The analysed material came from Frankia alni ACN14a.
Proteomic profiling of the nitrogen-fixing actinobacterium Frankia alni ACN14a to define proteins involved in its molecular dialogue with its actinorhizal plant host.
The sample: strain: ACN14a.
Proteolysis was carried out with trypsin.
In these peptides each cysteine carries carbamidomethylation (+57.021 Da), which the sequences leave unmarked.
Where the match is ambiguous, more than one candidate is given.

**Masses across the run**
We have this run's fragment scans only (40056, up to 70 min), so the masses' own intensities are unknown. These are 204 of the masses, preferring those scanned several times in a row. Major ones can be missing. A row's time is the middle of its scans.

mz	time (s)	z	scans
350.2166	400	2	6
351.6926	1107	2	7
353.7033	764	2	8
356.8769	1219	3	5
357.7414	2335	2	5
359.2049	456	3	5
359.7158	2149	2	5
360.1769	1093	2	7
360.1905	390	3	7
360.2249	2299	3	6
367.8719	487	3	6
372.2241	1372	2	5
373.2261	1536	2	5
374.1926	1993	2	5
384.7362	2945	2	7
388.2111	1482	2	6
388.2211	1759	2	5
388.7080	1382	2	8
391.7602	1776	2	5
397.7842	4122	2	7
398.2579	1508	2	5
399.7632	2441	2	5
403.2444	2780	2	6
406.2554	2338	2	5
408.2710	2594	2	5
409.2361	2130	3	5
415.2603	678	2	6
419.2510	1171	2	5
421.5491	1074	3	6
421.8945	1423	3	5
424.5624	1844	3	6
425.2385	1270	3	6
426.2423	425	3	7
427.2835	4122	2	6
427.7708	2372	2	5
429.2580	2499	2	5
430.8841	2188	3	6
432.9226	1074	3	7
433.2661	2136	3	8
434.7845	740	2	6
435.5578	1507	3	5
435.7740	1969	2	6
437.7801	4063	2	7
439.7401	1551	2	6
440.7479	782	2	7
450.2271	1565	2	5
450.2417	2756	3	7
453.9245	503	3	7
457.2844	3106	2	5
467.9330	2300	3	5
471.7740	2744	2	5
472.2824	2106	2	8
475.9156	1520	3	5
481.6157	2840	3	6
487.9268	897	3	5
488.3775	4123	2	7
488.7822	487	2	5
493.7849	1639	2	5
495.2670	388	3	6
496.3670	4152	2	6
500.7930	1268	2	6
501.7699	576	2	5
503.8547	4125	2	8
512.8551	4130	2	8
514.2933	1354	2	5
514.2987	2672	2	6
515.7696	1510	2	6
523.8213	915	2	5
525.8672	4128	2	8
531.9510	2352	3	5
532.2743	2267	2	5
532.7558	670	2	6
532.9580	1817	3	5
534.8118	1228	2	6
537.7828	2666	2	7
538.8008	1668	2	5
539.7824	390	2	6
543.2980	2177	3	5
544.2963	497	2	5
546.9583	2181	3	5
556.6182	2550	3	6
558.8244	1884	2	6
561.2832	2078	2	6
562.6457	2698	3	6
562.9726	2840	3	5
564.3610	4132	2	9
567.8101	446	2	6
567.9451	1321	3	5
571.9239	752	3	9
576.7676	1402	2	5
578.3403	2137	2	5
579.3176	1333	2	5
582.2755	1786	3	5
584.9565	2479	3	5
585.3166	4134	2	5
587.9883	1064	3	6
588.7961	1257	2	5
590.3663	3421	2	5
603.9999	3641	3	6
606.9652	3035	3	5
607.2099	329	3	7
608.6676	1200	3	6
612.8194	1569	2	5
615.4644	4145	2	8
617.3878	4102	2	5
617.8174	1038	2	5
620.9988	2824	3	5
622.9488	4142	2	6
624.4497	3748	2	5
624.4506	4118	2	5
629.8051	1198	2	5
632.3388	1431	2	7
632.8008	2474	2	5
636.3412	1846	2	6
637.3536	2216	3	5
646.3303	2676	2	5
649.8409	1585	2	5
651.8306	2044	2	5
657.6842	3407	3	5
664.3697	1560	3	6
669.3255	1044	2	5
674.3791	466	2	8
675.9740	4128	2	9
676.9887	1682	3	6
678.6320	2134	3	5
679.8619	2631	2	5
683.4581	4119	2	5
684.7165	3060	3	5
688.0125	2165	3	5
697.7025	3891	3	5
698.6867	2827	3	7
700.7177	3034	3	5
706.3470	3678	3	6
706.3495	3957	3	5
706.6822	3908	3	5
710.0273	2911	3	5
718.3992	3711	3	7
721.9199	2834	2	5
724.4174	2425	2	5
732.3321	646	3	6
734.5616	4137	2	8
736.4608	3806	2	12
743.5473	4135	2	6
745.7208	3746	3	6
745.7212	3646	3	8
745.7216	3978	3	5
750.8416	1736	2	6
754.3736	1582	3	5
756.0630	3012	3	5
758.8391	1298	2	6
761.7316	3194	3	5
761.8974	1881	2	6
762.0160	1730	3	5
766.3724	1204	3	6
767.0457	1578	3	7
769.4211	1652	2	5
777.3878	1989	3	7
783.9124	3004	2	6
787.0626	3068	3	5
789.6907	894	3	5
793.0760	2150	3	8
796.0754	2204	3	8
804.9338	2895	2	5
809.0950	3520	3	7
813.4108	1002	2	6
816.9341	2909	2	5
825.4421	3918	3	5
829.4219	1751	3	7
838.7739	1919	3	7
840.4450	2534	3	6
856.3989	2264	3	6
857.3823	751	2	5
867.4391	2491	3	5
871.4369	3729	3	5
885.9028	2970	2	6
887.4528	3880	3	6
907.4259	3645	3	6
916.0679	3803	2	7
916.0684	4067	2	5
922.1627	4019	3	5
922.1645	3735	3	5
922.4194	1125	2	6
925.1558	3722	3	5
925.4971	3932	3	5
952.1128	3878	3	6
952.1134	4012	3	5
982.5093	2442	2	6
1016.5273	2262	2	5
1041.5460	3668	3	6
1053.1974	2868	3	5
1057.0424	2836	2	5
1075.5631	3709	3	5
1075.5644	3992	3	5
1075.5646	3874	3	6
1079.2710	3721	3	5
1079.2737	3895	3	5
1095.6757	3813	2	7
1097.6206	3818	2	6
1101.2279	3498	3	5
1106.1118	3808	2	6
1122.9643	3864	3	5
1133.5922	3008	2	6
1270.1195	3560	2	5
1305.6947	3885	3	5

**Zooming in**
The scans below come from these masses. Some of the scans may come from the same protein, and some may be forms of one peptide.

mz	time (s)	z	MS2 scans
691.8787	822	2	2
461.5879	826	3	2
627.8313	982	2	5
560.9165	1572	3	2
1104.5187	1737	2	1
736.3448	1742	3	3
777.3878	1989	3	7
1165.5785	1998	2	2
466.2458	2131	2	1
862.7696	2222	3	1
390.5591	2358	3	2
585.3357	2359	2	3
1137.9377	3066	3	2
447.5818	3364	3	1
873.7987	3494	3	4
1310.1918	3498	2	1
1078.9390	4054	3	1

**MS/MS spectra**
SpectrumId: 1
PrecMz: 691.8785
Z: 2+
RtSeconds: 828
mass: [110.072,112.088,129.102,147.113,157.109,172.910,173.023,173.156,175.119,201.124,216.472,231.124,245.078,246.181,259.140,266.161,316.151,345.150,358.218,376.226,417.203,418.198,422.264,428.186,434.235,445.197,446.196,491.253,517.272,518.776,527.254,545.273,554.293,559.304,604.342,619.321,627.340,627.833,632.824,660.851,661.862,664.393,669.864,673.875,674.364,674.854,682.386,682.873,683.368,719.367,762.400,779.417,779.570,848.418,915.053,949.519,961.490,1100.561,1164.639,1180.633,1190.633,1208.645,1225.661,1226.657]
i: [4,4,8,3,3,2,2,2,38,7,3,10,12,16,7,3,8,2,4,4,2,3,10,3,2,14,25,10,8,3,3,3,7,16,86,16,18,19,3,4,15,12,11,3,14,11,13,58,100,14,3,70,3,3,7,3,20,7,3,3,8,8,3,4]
Peptide: KHRLEDAVSATR
Match confidence: 0.99
Labelled peaks: 110.072 is imm H, 112.088 is imm R-NH3, 157.109 is y(1)-H2O, 175.119 is y(1), 245.078 is int. ED, 259.140 is y(2)-NH3, 266.161 is b(2), 417.203 is y(4)-NH3, 422.264 is b(3), 434.235 is y(4), 518.776 is b(9)^2, 554.293 is b(10)^2, 559.304 is y(10)^2, 604.342 is y(6), 619.321 is y(11)-NH3^2, 627.833 is y(11)^2, 664.393 is b(5), 682.873 is p-H2O^2, 683.368 is p-NH3^2, 719.367 is y(7), 762.400 is b(6)-NH3, 779.417 is b(6), 848.418 is y(8), 949.519 is b(8), 961.490 is y(9), 1100.561 is y(10)-NH3, 1190.633 is b(11)-H2O, 1208.645 is b(11)

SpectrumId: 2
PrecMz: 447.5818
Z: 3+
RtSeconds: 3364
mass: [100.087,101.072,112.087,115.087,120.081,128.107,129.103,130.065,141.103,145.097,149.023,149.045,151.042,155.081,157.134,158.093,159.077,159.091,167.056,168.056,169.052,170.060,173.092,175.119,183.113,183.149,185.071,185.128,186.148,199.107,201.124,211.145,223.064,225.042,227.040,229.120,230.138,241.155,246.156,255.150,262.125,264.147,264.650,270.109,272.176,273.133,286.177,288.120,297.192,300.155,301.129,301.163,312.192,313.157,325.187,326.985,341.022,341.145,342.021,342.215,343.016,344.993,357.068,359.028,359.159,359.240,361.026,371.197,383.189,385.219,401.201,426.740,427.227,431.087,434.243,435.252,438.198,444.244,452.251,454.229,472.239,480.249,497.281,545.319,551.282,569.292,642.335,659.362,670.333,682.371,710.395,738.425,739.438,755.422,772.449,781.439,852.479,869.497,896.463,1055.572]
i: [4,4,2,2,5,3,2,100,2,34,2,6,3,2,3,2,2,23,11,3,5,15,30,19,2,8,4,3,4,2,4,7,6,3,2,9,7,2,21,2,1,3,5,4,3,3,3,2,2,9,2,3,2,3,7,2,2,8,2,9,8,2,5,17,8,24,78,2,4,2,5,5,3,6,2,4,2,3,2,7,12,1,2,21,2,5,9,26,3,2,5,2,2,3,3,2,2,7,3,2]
Peptide: TALDAPLNWIAR
Match confidence: 0.99
Labelled peaks: 112.087 is imm R-NH3, 145.097 is a(2), 155.081 is b(2)-H2O, 158.093 is y(1)-NH3, 159.091 is imm W, 173.092 is b(2), 175.119 is y(1), 246.156 is y(2), 264.650 is y(4)-NH3^2, 286.177 is b(3), 300.155 is int. ALD, 325.187 is int. PLN, 342.215 is y(3)-NH3, 359.240 is y(3), 383.189 is b(4)-H2O, 401.201 is b(4), 426.740 is y(7)-NH3^2, 435.252 is y(7)^2, 444.244 is a(5), 454.229 is b(5)-H2O, 472.239 is b(5), 545.319 is y(4), 551.282 is b(6)-H2O, 569.292 is b(6), 642.335 is y(5)-NH3, 659.362 is y(5), 682.371 is b(7), 755.422 is y(6)-NH3, 772.449 is y(6), 852.479 is y(7)-NH3, 869.497 is y(7), 1055.572 is y(9)

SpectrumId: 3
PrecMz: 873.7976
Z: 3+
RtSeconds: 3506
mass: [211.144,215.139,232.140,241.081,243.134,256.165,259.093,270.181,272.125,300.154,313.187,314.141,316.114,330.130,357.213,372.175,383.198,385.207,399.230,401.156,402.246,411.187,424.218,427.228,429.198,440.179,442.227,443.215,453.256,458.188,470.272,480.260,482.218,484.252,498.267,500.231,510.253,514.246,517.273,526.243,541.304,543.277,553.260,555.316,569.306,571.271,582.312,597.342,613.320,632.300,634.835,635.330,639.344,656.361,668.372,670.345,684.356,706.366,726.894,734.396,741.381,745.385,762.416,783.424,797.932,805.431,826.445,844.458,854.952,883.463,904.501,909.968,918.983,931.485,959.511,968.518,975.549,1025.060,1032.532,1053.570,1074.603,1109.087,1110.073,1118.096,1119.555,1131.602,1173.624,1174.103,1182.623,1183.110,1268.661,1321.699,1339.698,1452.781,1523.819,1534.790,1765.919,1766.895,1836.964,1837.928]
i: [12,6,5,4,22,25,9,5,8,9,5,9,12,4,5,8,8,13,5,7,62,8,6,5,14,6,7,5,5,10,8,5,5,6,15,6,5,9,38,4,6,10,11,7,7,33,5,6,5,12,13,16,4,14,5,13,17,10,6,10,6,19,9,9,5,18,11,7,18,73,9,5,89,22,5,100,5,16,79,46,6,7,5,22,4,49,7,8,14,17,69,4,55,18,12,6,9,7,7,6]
Peptide: AAIEEGIVAGGGAALAHVTSVLDDGLGR
Match confidence: 0.99
Labelled peaks: 215.139 is int. IE-CO, 232.140 is y(2), 241.081 is int. EE-H2O, 243.134 is int. IE, 256.165 is b(3), 259.093 is int. EE, 270.181 is int. GIV, 300.154 is int. EGI, 313.187 is int. GAAL, 316.114 is int. EEG, 357.213 is a(4), 372.175 is int. IEE, 385.207 is b(4), 402.246 is y(4), 429.198 is int. IEEG, 443.215 is int. AIEE, 514.246 is b(5), 517.273 is y(5), 543.277 is a(6), 553.260 is b(6)-H2O, 571.271 is b(6), 632.300 is y(6), 634.835 is y(12)^2, 656.361 is a(7), 684.356 is b(7), 726.894 is y(14)^2, 745.385 is y(7), 762.416 is y(15)^2, 783.424 is b(8), 797.932 is y(16)^2, 826.445 is y(17)^2, 844.458 is y(8), 854.952 is y(18)^2, 883.463 is y(19)^2, 918.983 is y(20)^2, 931.485 is y(9), 959.511 is y(21)-H2O^2, 1025.060 is y(22)^2, 1032.532 is y(10), 1053.570 is y(23)^2, 1109.087 is y(24)-H2O^2, 1118.096 is y(24)^2, 1131.602 is y(11), 1174.103 is y(25)-NH3^2, 1182.623 is y(25)^2, 1268.661 is y(12), 1339.698 is y(13), 1452.781 is y(14), 1523.819 is y(15), 1765.919 is y(19), 1836.964 is y(20)

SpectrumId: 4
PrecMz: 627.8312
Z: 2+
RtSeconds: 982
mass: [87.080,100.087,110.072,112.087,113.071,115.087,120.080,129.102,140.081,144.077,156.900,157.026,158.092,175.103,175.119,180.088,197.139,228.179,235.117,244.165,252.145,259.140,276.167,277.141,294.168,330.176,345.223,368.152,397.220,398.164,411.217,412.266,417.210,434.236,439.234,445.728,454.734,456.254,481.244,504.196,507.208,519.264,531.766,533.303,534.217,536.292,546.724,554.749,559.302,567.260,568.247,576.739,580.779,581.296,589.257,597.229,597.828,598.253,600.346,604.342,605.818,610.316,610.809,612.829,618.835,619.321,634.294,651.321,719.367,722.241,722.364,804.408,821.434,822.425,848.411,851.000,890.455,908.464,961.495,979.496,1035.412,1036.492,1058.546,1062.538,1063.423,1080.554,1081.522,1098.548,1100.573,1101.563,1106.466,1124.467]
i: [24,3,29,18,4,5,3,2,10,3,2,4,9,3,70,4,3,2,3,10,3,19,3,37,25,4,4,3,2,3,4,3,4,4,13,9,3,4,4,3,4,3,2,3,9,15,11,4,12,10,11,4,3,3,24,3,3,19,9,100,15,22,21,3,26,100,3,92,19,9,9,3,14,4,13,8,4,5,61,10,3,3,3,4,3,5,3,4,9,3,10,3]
Against scan 1, the neutral mass is about 128.09 Da lighter. Recurring here: that scan's y(1), y(4), y(6), y(7), y(8), y(9) and y(10)^2. Shifted by that mass, divided by the ion's charge: scan 1's b(3) to 294.168 (b(2) here), b(5) to 536.292 (b(4) here), b(6) to 651.321 (b(5) here), b(8) to 821.434 (b(7) here), b(9)^2 to 454.734 (b(8)^2 here).
Peptide: HRLEDAVSATR
Match confidence: 0.99
Labelled peaks: 110.072 is imm H, 112.087 is imm R-NH3, 158.092 is y(1)-NH3, 175.119 is y(1), 259.140 is y(2)-NH3, 276.167 is y(2), 277.141 is b(2)-NH3, 294.168 is b(2), 330.176 is y(3)-NH3, 411.217 is b(7)^2, 417.210 is y(4)-NH3, 434.236 is y(4), 445.728 is b(8)-H2O^2, 454.734 is b(8)^2, 519.264 is b(4)-NH3, 531.766 is b(10)-H2O^2, 533.303 is y(5), 536.292 is b(4), 559.302 is y(10)^2, 604.342 is y(6), 619.321 is p-NH3^2, 634.294 is b(5)-NH3, 651.321 is b(5), 719.367 is y(7), 722.364 is b(6), 804.408 is b(7)-NH3, 821.434 is b(7), 848.411 is y(8), 890.455 is b(8)-H2O, 908.464 is b(8), 961.495 is y(9), 979.496 is b(9), 1062.538 is b(10)-H2O, 1100.573 is y(10)-NH3

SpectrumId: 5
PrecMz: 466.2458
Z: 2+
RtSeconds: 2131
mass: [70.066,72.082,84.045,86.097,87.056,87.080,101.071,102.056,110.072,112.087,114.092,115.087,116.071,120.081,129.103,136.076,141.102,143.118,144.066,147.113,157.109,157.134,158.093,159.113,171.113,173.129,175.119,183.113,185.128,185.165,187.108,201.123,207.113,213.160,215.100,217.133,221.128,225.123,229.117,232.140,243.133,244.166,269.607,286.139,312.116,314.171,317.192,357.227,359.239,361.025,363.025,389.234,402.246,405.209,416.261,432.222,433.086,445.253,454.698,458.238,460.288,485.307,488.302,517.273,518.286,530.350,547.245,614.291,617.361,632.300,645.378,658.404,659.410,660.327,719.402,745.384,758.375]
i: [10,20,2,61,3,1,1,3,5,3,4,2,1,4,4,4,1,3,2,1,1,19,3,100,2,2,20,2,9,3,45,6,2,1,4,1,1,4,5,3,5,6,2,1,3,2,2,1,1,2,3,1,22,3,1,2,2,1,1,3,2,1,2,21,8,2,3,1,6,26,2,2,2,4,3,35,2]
Relative to scan 3, this peptide measures about 1687.89 Da lighter. Recurring here: that scan's y(2), y(4), y(5), y(6) and y(7).
Peptide: SVLDDGLGR
Match confidence: 0.99
Labelled peaks: 72.082 is imm V, 86.097 is imm L/I, 112.087 is imm R-NH3, 143.118 is int. GL-CO, 157.109 is y(1)-H2O, 158.093 is y(1)-NH3, 159.113 is a(2), 171.113 is int. GL, 175.119 is y(1), 185.165 is int. VL-CO, 187.108 is b(2), 201.123 is int. LD-CO, 213.160 is int. VL, 229.117 is int. LD, 232.140 is y(2), 286.139 is int. DGL, 402.246 is y(4), 517.273 is y(5), 614.291 is y(6)-H2O, 632.300 is y(6), 745.384 is y(7)

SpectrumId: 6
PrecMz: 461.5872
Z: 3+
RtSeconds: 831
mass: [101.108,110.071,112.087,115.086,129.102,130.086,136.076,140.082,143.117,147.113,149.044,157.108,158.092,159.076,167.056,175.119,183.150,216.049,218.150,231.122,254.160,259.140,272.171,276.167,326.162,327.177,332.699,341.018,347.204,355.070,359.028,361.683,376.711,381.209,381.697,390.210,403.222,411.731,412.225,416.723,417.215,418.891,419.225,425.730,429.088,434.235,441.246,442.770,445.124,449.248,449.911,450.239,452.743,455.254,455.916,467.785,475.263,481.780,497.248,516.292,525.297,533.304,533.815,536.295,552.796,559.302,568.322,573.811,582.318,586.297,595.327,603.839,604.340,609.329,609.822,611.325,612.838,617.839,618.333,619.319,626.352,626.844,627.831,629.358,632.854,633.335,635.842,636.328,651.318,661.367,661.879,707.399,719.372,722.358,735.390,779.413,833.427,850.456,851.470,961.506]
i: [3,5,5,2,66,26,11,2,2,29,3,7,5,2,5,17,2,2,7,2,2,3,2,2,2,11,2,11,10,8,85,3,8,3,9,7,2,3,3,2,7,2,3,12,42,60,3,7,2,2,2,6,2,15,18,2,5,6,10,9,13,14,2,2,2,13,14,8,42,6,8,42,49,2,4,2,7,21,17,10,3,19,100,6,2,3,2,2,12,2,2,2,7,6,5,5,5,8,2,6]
Same neutral mass as scan 1, in a different charge state and at about the same time. Recurring here: scan 1's b(6), y(1), y(4), y(6), y(7), y(9), y(10)^2 and y(11)^2.
Peptide: KHRLEDAVSATR
Match confidence: 0.99
Labelled peaks: 101.108 is a(1), 110.071 is imm H, 112.087 is imm R-NH3, 157.108 is y(1)-H2O, 158.092 is y(1)-NH3, 175.119 is y(1), 259.140 is y(2)-NH3, 276.167 is y(2), 332.699 is b(5)^2, 347.204 is y(3), 381.209 is b(6)-H2O^2, 381.697 is b(6)-NH3^2, 390.210 is b(6)^2, 416.723 is b(7)-H2O^2, 418.891 is y(11)^3, 425.730 is b(7)^2, 434.235 is y(4), 455.916 is p-NH3^3, 475.263 is b(8)^2, 533.304 is y(5), 536.295 is int. HRLE, 559.302 is y(10)^2, 604.340 is y(6), 619.319 is y(11)-NH3^2, 627.831 is y(11)^2, 719.372 is y(7), 779.413 is b(6), 833.427 is b(7)-NH3, 850.456 is b(7), 961.506 is y(9)

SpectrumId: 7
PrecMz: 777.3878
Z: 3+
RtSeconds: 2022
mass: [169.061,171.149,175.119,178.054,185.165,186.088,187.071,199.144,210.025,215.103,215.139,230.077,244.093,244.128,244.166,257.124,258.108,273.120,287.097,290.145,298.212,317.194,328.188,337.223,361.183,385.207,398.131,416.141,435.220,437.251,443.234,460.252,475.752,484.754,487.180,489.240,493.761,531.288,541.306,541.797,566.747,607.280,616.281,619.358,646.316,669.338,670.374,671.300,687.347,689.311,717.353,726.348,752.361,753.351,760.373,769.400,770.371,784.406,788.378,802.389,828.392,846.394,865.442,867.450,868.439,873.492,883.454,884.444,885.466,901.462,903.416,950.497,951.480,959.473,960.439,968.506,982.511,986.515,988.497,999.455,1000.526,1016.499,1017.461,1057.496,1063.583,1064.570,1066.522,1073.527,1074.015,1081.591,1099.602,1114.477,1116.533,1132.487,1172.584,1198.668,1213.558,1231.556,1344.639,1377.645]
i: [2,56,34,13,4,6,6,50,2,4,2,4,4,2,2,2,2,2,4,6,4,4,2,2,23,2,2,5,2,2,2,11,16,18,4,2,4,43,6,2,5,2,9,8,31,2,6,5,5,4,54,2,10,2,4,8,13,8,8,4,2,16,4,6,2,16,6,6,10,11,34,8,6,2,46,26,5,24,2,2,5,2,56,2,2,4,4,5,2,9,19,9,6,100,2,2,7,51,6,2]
Peptide: VVVDKENTTIVDGGGEADAVADR
Match confidence: 0.99
Labelled peaks: 169.061 is int. GE-H2O, 171.149 is a(2), 175.119 is y(1), 187.071 is int. GE, 199.144 is b(2), 215.103 is int. VD, 215.139 is int. TI, 230.077 is int. DGG, 244.093 is int. EN, 244.128 is int. DK, 258.108 is int. GEA, 273.120 is y(2)-NH3, 287.097 is int. DGGG, 290.145 is y(2), 298.212 is b(3), 328.188 is int. IVD, 361.183 is y(3), 385.207 is int. IVDG, 443.234 is b(8)^2, 460.252 is y(4), 484.754 is b(9)-H2O^2, 493.761 is b(9)^2, 531.288 is y(5), 566.747 is y(12)^2, 607.280 is y(13)-H2O^2, 616.281 is y(13)^2, 646.316 is y(6), 670.374 is b(6), 717.353 is y(7), 828.392 is y(8)-H2O, 846.394 is y(8), 867.450 is b(8)-H2O, 868.439 is b(8)-NH3, 885.466 is b(8), 903.416 is y(9), 960.439 is y(10), 968.506 is b(9)-H2O, 986.515 is b(9), 999.455 is y(11)-H2O, 1017.461 is y(11), 1057.496 is y(21)-H2O^2, 1081.591 is b(10)-H2O, 1099.602 is b(10), 1114.477 is y(12)-H2O, 1132.487 is y(12), 1198.668 is b(11), 1231.556 is y(13), 1344.639 is y(14)

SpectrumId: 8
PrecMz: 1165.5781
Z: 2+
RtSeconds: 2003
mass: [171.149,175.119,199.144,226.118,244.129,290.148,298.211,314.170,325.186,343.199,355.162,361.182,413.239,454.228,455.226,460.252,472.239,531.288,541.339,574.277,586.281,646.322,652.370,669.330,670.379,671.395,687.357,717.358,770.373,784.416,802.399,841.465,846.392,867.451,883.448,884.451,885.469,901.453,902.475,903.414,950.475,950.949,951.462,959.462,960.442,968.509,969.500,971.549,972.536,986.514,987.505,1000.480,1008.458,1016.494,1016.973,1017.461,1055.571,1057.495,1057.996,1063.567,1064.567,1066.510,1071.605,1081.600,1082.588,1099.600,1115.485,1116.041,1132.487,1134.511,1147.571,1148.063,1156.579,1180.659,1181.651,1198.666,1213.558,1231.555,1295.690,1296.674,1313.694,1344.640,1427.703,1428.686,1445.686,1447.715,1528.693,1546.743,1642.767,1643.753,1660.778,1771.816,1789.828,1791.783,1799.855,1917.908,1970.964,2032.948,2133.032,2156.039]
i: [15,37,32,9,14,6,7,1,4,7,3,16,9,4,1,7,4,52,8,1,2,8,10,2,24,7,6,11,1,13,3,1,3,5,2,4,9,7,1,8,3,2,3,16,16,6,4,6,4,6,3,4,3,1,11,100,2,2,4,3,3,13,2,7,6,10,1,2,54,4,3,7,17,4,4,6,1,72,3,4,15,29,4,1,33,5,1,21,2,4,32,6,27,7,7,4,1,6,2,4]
The same neutral mass as scan 7, at another charge and at about the same time. The peaks in common include scan 7's y(7), y(8), y(9), y(10), y(11), y(12), y(13) and y(14).
Peptide: VVVDKENTTIVDGGGEADAVADR
Match confidence: 0.99
Labelled peaks: 171.149 is a(2), 175.119 is y(1), 199.144 is b(2), 244.129 is int. DK, 290.148 is y(2), 298.211 is b(3), 314.170 is int. VVD, 343.199 is int. VDK, 361.182 is y(3), 413.239 is b(4), 460.252 is y(4), 472.239 is int. VDKE, 531.288 is y(5), 541.339 is b(5), 646.322 is y(6), 652.370 is b(6)-H2O, 670.379 is b(6), 717.358 is y(7), 784.416 is b(7), 846.392 is y(8), 867.451 is b(8)-H2O, 885.469 is b(8), 903.414 is y(9), 950.949 is y(19)-NH3^2, 959.462 is y(19)^2, 960.442 is y(10), 968.509 is b(9)-H2O, 969.500 is b(9)-NH3, 986.514 is b(9), 1008.458 is y(20)-NH3^2, 1016.973 is y(20)^2, 1017.461 is y(11), 1057.495 is y(21)-H2O^2, 1057.996 is y(21)-NH3^2, 1066.510 is y(21)^2, 1071.605 is a(10), 1081.600 is b(10)-H2O, 1099.600 is b(10), 1116.041 is y(22)^2, 1132.487 is y(12), 1156.579 is p-H2O^2, 1180.659 is b(11)-H2O, 1181.651 is b(11)-NH3, 1198.666 is b(11), 1213.558 is y(13)-H2O, 1231.555 is y(13), 1295.690 is b(12)-H2O, 1296.674 is b(12)-NH3, 1313.694 is b(12), 1344.640 is y(14), 1445.686 is y(15), 1546.743 is y(16), 1642.767 is y(17)-H2O, 1643.753 is y(17)-NH3, 1660.778 is y(17), 1771.816 is y(18)-H2O, 1789.828 is y(18), 1799.855 is b(18), 1917.908 is y(19), 2032.948 is y(20), 2156.039 is b(22)

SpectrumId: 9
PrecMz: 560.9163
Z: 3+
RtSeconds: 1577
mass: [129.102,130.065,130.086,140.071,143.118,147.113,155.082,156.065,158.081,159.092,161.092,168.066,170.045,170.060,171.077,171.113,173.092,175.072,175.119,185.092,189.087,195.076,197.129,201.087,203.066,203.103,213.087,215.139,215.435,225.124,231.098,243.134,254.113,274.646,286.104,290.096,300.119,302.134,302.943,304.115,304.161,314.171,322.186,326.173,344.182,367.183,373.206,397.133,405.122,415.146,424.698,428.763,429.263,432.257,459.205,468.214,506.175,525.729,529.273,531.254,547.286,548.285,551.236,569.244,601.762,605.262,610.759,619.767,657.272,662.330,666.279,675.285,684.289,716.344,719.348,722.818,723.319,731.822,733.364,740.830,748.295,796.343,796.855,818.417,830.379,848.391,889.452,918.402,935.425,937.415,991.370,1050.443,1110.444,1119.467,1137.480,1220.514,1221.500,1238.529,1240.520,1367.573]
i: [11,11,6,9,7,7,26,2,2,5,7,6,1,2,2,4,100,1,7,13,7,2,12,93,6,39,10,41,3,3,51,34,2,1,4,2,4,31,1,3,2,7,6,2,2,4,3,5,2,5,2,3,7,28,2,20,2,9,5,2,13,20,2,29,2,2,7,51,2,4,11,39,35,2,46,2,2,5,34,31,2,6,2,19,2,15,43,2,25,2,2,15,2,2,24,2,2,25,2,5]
Peptide: AEIETSDSDWDREK
Match confidence: 0.99
Labelled peaks: 129.102 is y(1)-H2O, 130.086 is y(1)-NH3, 147.113 is y(1), 159.092 is imm W, 161.092 is int. TS-CO, 171.077 is int. TS-H2O, 173.092 is a(2), 175.072 is int. SD-CO, 189.087 is int. TS, 201.087 is b(2), 203.066 is int. SD, 203.103 is int. ET-CO, 213.087 is int. ET-H2O, 215.139 is int. EI-CO, 225.124 is int. EI-H2O, 231.098 is int. ET, 243.134 is int. EI, 286.104 is int. TSD-H2O, 290.096 is int. SDS, 304.115 is int. TSD, 314.171 is b(3), 326.173 is int. IET-H2O, 344.182 is int. IET, 367.183 is y(5)^2, 405.122 is int. SDSD, 424.698 is y(6)^2, 432.257 is y(3), 459.205 is y(7)-H2O^2, 468.214 is y(7)^2, 525.729 is y(8)^2, 529.273 is y(4)-H2O, 547.286 is y(4), 569.244 is y(9)^2, 610.759 is y(10)-H2O^2, 619.767 is y(10)^2, 675.285 is y(11)-H2O^2, 684.289 is y(11)^2, 731.822 is y(12)-H2O^2, 733.364 is y(5), 740.830 is y(12)^2, 796.343 is y(13)-H2O^2, 830.379 is y(6)-H2O, 848.391 is y(6), 918.402 is y(7)-NH3, 935.425 is y(7), 1050.443 is y(8), 1119.467 is y(9)-H2O, 1137.480 is y(9), 1220.514 is y(10)-H2O, 1221.500 is y(10)-NH3, 1238.529 is y(10), 1367.573 is y(11)

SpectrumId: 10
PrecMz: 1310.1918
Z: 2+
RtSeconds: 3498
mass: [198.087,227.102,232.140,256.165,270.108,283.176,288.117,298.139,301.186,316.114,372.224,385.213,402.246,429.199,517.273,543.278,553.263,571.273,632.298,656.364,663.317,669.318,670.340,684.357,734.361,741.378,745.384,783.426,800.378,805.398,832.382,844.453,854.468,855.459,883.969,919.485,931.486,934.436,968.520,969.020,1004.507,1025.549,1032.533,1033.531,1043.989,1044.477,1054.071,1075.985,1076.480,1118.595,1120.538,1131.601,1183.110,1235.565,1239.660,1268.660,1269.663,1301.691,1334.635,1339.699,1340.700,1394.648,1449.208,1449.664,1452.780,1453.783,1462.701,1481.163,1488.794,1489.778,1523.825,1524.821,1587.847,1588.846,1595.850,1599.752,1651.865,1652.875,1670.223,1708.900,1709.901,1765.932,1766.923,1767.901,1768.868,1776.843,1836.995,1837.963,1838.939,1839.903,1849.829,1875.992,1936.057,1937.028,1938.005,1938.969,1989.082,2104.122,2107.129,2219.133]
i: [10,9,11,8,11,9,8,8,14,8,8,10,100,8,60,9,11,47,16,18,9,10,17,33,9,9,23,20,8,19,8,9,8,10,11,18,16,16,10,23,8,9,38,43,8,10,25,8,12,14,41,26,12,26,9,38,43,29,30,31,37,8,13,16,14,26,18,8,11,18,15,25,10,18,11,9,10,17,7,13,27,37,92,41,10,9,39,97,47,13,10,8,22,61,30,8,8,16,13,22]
The same neutral mass as scan 3, at another charge and at about the same time. Shared peaks include scan 3's y(9), y(10), y(11), y(12), y(13), y(14), y(15) and y(19).
Peptide: AAIEEGIVAGGGAALAHVTSVLDDGLGR
Match confidence: 0.99
Labelled peaks: 232.140 is y(2), 256.165 is b(3), 316.114 is int. EEG, 385.213 is b(4), 402.246 is y(4), 429.199 is int. IEEG, 517.273 is y(5), 543.278 is a(6), 553.263 is b(6)-H2O, 571.273 is b(6), 632.298 is y(6), 656.364 is a(7), 684.357 is b(7), 745.384 is y(7), 783.426 is b(8), 844.453 is y(8), 854.468 is b(9), 931.486 is y(9), 1032.533 is y(10), 1033.531 is y(10) M+1, 1131.601 is y(11), 1268.660 is y(12), 1269.663 is y(12) M+1, 1339.699 is y(13), 1340.700 is y(13) M+1, 1452.780 is y(14), 1488.794 is b(17), 1523.825 is y(15), 1524.821 is y(15) M+1, 1587.847 is b(18), 1588.846 is b(18) M+1, 1651.865 is y(17), 1652.875 is y(17) M+1, 1708.900 is y(18), 1765.932 is y(19)

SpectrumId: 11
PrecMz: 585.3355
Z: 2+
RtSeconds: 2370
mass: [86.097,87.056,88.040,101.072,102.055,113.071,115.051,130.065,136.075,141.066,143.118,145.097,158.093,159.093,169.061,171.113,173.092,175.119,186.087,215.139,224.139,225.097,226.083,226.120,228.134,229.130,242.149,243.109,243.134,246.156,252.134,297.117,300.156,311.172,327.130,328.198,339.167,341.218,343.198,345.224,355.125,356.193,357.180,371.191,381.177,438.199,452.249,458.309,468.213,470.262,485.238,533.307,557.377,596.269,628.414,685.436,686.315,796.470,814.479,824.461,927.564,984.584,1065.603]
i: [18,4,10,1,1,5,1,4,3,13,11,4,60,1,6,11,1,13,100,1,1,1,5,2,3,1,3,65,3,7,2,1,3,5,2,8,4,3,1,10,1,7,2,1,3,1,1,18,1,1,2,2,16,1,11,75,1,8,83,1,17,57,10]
Peptide: NAGLEGAVIVAR
Match confidence: 0.99
Labelled peaks: 86.097 is imm L/I, 87.056 is a(1), 102.055 is imm E, 143.118 is int. GL-CO, 158.093 is a(2), 169.061 is b(2)-NH3, 171.113 is int. GL, 175.119 is y(1), 186.087 is b(2), 215.139 is int. LE-CO, 225.097 is b(3)-H2O, 226.083 is b(3)-NH3, 228.134 is int. GAV, 229.130 is y(2)-NH3, 242.149 is int. AGL, 243.109 is b(3), 243.134 is int. LE, 246.156 is y(2), 300.156 is int. GLE, 328.198 is y(3)-NH3, 339.167 is b(4)-NH3, 341.218 is int. GAVI, 345.224 is y(3), 356.193 is b(4), 371.191 is int. AGLE, 458.309 is y(4), 468.213 is b(5)-NH3, 485.238 is b(5), 557.377 is y(5), 596.269 is b(7)-NH3, 628.414 is y(6), 685.436 is y(7), 796.470 is y(8)-H2O, 814.479 is y(8), 927.564 is y(9), 984.584 is y(10)

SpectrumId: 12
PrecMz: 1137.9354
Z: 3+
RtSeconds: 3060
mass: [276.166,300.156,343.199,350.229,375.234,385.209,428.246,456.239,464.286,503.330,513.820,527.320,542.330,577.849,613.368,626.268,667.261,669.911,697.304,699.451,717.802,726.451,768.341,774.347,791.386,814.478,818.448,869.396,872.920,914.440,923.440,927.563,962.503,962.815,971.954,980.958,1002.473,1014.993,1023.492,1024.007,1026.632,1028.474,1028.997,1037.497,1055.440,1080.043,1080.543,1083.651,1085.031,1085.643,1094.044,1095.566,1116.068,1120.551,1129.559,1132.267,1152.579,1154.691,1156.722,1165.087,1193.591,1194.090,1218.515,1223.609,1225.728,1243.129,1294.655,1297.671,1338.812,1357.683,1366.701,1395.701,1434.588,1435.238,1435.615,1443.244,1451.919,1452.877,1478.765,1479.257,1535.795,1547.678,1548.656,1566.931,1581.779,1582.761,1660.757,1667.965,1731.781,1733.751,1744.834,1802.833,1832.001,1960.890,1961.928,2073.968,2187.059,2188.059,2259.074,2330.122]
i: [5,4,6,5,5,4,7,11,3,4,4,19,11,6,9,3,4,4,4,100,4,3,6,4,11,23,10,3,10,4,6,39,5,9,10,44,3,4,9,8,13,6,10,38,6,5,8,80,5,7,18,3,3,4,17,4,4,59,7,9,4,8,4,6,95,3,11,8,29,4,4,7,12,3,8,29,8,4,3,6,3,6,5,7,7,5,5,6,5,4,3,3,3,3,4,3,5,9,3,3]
Peptide: VKDLAPGHGYNAATGEYTDLIAAGVIDPVKVTR
Match confidence: 0.99
Labelled peaks: 276.166 is y(2), 300.156 is int. DLA, 343.199 is b(3), 350.229 is y(6)^2, 375.234 is y(3), 385.209 is int. GVID, 464.286 is y(8)^2, 503.330 is y(4), 513.820 is y(9)^2, 527.320 is b(5), 542.330 is y(10)^2, 577.849 is y(11)^2, 613.368 is y(12)^2, 626.268 is int. PGHGYN, 669.911 is y(13)^2, 699.451 is y(6), 726.451 is y(14)^2, 791.386 is b(16)^2, 814.478 is y(7), 818.448 is b(8), 872.920 is b(17)^2, 914.440 is b(18)-H2O^2, 923.440 is b(18)^2, 927.563 is y(8), 971.954 is b(19)-H2O^2, 980.958 is b(19)^2, 1026.632 is y(9), 1037.497 is b(20)^2, 1083.651 is y(10), 1085.031 is b(21)-H2O^2, 1094.044 is b(21)^2, 1120.551 is b(22)-H2O^2, 1129.559 is b(22)^2, 1132.267 is p-NH3^3, 1152.579 is b(11), 1154.691 is y(11), 1165.087 is b(23)^2, 1193.591 is b(24)^2, 1194.090 is b(24)^2 M+1, 1223.609 is b(12), 1225.728 is y(12), 1243.129 is b(25)^2, 1294.655 is b(13), 1297.671 is y(25)^2, 1338.812 is y(13), 1357.683 is y(26)-NH3^2, 1395.701 is b(14), 1443.244 is y(28)^2, 1478.765 is y(29)^2, 1479.257 is y(29)^2 M+1, 1566.931 is y(15), 1581.779 is b(16), 1667.965 is y(16), 1744.834 is b(17), 1960.890 is b(19), 2187.059 is b(21), 2188.059 is b(21) M+1

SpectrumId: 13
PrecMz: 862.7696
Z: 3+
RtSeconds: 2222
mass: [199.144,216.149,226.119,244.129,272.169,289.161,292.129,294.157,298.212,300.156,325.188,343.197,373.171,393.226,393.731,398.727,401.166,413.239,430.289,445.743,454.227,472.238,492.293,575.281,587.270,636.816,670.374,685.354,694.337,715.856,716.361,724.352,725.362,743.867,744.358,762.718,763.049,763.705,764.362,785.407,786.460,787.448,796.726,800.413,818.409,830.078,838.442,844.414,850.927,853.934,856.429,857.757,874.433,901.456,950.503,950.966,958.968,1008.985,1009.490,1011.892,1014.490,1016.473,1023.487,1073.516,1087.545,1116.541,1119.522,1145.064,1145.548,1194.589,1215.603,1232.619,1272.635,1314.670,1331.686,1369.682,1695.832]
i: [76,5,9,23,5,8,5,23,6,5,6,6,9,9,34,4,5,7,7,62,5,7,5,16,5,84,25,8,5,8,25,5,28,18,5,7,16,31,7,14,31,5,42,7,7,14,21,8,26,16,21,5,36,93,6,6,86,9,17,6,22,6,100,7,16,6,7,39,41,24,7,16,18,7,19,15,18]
Relative to scan 8, the neutral mass is about 256.15 Da heavier. Recurring here: that scan's b(2), b(3), b(4) and b(6). Moved by the same mass, divided by the ion's charge: that scan's y(19)^2 to 1087.545 (y(21)^2 here), y(20)^2 to 1145.064 (y(22)^2 here), y(21)^2 to 1194.589 (y(23)^2 here).
Peptide: VVVDKEN(deam)TTIVDGGGEADAVADRVR
Match confidence: 0.99
Labelled peaks: 199.144 is b(2), 244.129 is int. DK, 298.212 is b(3), 343.197 is int. VDK, 373.171 is int. DKE, 393.731 is y(7)^2, 413.239 is b(4), 430.289 is y(3), 472.238 is int. VDKE, 636.816 is y(13)^2, 670.374 is b(6), 694.337 is y(14)^2, 743.867 is y(15)^2, 763.705 is y(22)^3, 785.407 is b(7), 786.460 is y(7), 796.726 is y(23)^3, 800.413 is y(16)^2, 850.927 is y(17)^2, 901.456 is y(18)^2, 958.968 is y(19)^2, 1014.490 is y(20)-H2O^2, 1023.487 is y(20)^2, 1087.545 is y(21)^2, 1145.064 is y(22)^2, 1194.589 is y(23)^2, 1215.603 is y(12), 1272.635 is y(13), 1314.670 is b(12)

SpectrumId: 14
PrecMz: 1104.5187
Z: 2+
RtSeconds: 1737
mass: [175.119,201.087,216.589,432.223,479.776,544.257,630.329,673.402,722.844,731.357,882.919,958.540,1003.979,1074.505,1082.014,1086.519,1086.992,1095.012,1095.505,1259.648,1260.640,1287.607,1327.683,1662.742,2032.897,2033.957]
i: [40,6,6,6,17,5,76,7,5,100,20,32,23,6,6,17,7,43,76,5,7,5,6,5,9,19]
Peptide: AEIETSDSDWDREKLQER picked at isotope +1
Match confidence: 0.99
Labelled peaks: 175.119 is y(1), 201.087 is b(2), 432.223 is y(3), 544.257 is b(5), 630.329 is y(9)^2, 673.402 is y(5), 722.844 is y(11)-NH3^2, 731.357 is y(11)^2, 882.919 is y(14)^2, 958.540 is y(7), 1003.979 is y(16)^2, 1095.012 is p-H2O^2, 1095.505 is p-NH3^2, 1259.648 is y(9), 1662.742 is b(14), 2032.897 is b(17)

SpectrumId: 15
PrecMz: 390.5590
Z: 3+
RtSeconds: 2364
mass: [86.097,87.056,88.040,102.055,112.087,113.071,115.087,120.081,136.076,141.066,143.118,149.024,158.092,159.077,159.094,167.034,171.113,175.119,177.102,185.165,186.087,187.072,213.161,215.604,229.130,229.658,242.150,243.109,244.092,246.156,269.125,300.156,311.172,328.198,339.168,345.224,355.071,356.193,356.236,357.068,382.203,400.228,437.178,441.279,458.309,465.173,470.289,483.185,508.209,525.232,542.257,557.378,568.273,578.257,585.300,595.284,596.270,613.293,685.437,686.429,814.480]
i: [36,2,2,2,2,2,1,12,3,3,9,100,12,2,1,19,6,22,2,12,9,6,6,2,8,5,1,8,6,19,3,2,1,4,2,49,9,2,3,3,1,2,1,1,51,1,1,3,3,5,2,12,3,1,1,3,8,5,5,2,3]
The same neutral mass as scan 11, at another charge and at about the same time. The peaks in common include scan 11's b(4), y(1), y(2), y(3), y(4), y(5), y(7) and y(8).
Peptide: NAGLEGAVIVAR
Match confidence: 0.99
Labelled peaks: 86.097 is imm L/I, 87.056 is a(1), 102.055 is imm E, 112.087 is imm R-NH3, 143.118 is int. GL-CO, 158.092 is a(2), 159.077 is int. EG-CO, 159.094 is a(2) M+1, 171.113 is int. GL, 175.119 is y(1), 185.165 is int. VI-CO, 186.087 is b(2), 187.072 is int. EG, 213.161 is int. VI, 229.130 is y(2)-NH3, 229.658 is y(4)^2, 242.150 is int. AGL, 243.109 is b(3), 246.156 is y(2), 300.156 is int. GLE, 328.198 is y(3)-NH3, 339.168 is b(4)-NH3, 345.224 is y(3), 356.193 is b(4), 441.279 is y(4)-NH3, 458.309 is y(4), 525.232 is b(6)-NH3, 542.257 is b(6), 557.378 is y(5), 585.300 is a(7), 595.284 is b(7)-H2O, 596.270 is b(7)-NH3, 613.293 is b(7), 685.437 is y(7), 814.480 is y(8)

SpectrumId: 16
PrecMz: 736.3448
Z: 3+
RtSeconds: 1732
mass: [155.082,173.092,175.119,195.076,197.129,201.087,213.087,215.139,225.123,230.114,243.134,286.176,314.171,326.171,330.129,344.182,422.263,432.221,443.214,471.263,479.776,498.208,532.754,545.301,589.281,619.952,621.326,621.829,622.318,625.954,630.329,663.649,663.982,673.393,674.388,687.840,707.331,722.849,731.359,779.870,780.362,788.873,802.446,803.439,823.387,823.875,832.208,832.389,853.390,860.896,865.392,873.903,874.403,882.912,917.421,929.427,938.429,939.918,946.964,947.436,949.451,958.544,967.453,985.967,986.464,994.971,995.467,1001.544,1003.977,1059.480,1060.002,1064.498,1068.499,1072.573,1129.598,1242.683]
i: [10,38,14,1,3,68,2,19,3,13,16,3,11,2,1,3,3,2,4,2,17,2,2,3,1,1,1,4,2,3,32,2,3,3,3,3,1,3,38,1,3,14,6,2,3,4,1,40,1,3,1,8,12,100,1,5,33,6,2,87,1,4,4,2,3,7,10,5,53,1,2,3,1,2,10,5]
Compared with scan 9, the neutral mass is about 526.29 Da heavier. Shared peaks include that scan's b(2) and b(3). Shifted by that mass, divided by the ion's charge: that scan's y(3) to 958.544 (y(7) here), y(5)^2 to 630.329 (y(9)^2 here), y(6)^2 to 687.840 (y(10)^2 here), y(7)^2 to 731.359 (y(11)^2 here), y(8)^2 to 788.873 (y(12)^2 here).
Peptide: AEIETSDSDWDREKLQER
Match confidence: 0.99
Labelled peaks: 173.092 is a(2), 175.119 is y(1), 201.087 is b(2), 215.139 is int. EI-CO, 225.123 is int. EI-H2O, 243.134 is int. EI, 286.176 is a(3), 314.171 is b(3), 326.171 is int. IET-H2O, 344.182 is int. IET, 432.221 is y(3), 443.214 is b(4), 471.263 is y(7)-NH3^2, 479.776 is y(7)^2, 545.301 is y(4), 621.326 is y(9)-H2O^2, 630.329 is y(9)^2, 687.840 is y(10)^2, 722.849 is y(11)-NH3^2, 731.359 is y(11)^2, 779.870 is y(12)-H2O^2, 780.362 is y(12)-NH3^2, 788.873 is y(12)^2, 802.446 is y(6), 823.387 is y(13)-H2O^2, 823.875 is y(13)-NH3^2, 832.389 is y(13)^2, 873.903 is y(14)-H2O^2, 874.403 is y(14)-NH3^2, 882.912 is y(14)^2, 938.429 is y(15)-H2O^2, 947.436 is y(15)^2, 958.544 is y(7), 994.971 is y(16)-H2O^2, 995.467 is y(16)-NH3^2, 1003.977 is y(16)^2, 1068.499 is y(17)^2

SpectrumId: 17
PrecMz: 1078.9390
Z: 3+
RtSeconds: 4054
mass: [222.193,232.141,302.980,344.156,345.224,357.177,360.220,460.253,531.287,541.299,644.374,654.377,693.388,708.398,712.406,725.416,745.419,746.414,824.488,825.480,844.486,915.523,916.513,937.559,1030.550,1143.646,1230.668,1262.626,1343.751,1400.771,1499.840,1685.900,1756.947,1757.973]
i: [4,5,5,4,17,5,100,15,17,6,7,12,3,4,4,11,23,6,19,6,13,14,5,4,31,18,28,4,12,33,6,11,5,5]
Peptide: ALLQDIAVLTGGQVVAGEVGLSLDAVTLADLGR
Match confidence: 0.99
Labelled peaks: 232.141 is y(2), 344.156 is int. TGGQ, 345.224 is y(3), 357.177 is int. LQD, 460.253 is y(4), 531.287 is y(5), 541.299 is b(5), 644.374 is y(6), 654.377 is b(6), 708.398 is b(7)-NH3, 725.416 is b(7), 745.419 is y(7), 824.488 is b(8), 844.486 is y(8), 915.523 is y(9), 937.559 is b(9), 1030.550 is y(10), 1143.646 is y(11), 1230.668 is y(12), 1343.751 is y(13), 1400.771 is y(14), 1499.840 is y(15), 1685.900 is y(17), 1756.947 is y(18)

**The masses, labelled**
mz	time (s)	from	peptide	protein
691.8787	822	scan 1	KHRLEDAVSATR	groEL1
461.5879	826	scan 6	KHRLEDAVSATR	groEL1
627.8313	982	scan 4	HRLEDAVSATR	groEL1
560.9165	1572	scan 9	AEIETSDSDWDREK	groEL1
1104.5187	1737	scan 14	AEIETSDSDWDREKLQER picked at isotope +1	groEL1
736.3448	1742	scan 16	AEIETSDSDWDREKLQER	groEL1
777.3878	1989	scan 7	VVVDKENTTIVDGGGEADAVADR	groEL1
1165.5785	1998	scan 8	VVVDKENTTIVDGGGEADAVADR	groEL1
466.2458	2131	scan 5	SVLDDGLGR	groEL1
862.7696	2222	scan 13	VVVDKEN(deam)TTIVDGGGEADAVADRVR	groEL1
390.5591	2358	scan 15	NAGLEGAVIVAR	groEL1
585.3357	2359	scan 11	NAGLEGAVIVAR	groEL1
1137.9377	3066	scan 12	VKDLAPGHGYNAATGEYTDLIAAGVIDPVKVTR	groEL1
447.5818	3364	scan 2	TALDAPLNWIAR	groEL1
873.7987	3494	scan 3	AAIEEGIVAGGGAALAHVTSVLDDGLGR	groEL1
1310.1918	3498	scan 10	AAIEEGIVAGGGAALAHVTSVLDDGLGR	groEL1
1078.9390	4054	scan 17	ALLQDIAVLTGGQVVAGEVGLSLDAVTLADLGR	groEL1

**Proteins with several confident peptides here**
- Scans 1, 2, 3, 4, 5, 6, 7, 8, 9, 10, 11, 12, 13, 14, 15, 16 and 17: 12 peptides of Chaperonin GroEL 1 (groEL1, Q0RRL9). These scans cover residues 285-317, 321-345, 349-366, 391-430 and 443-499 of its 550 residues.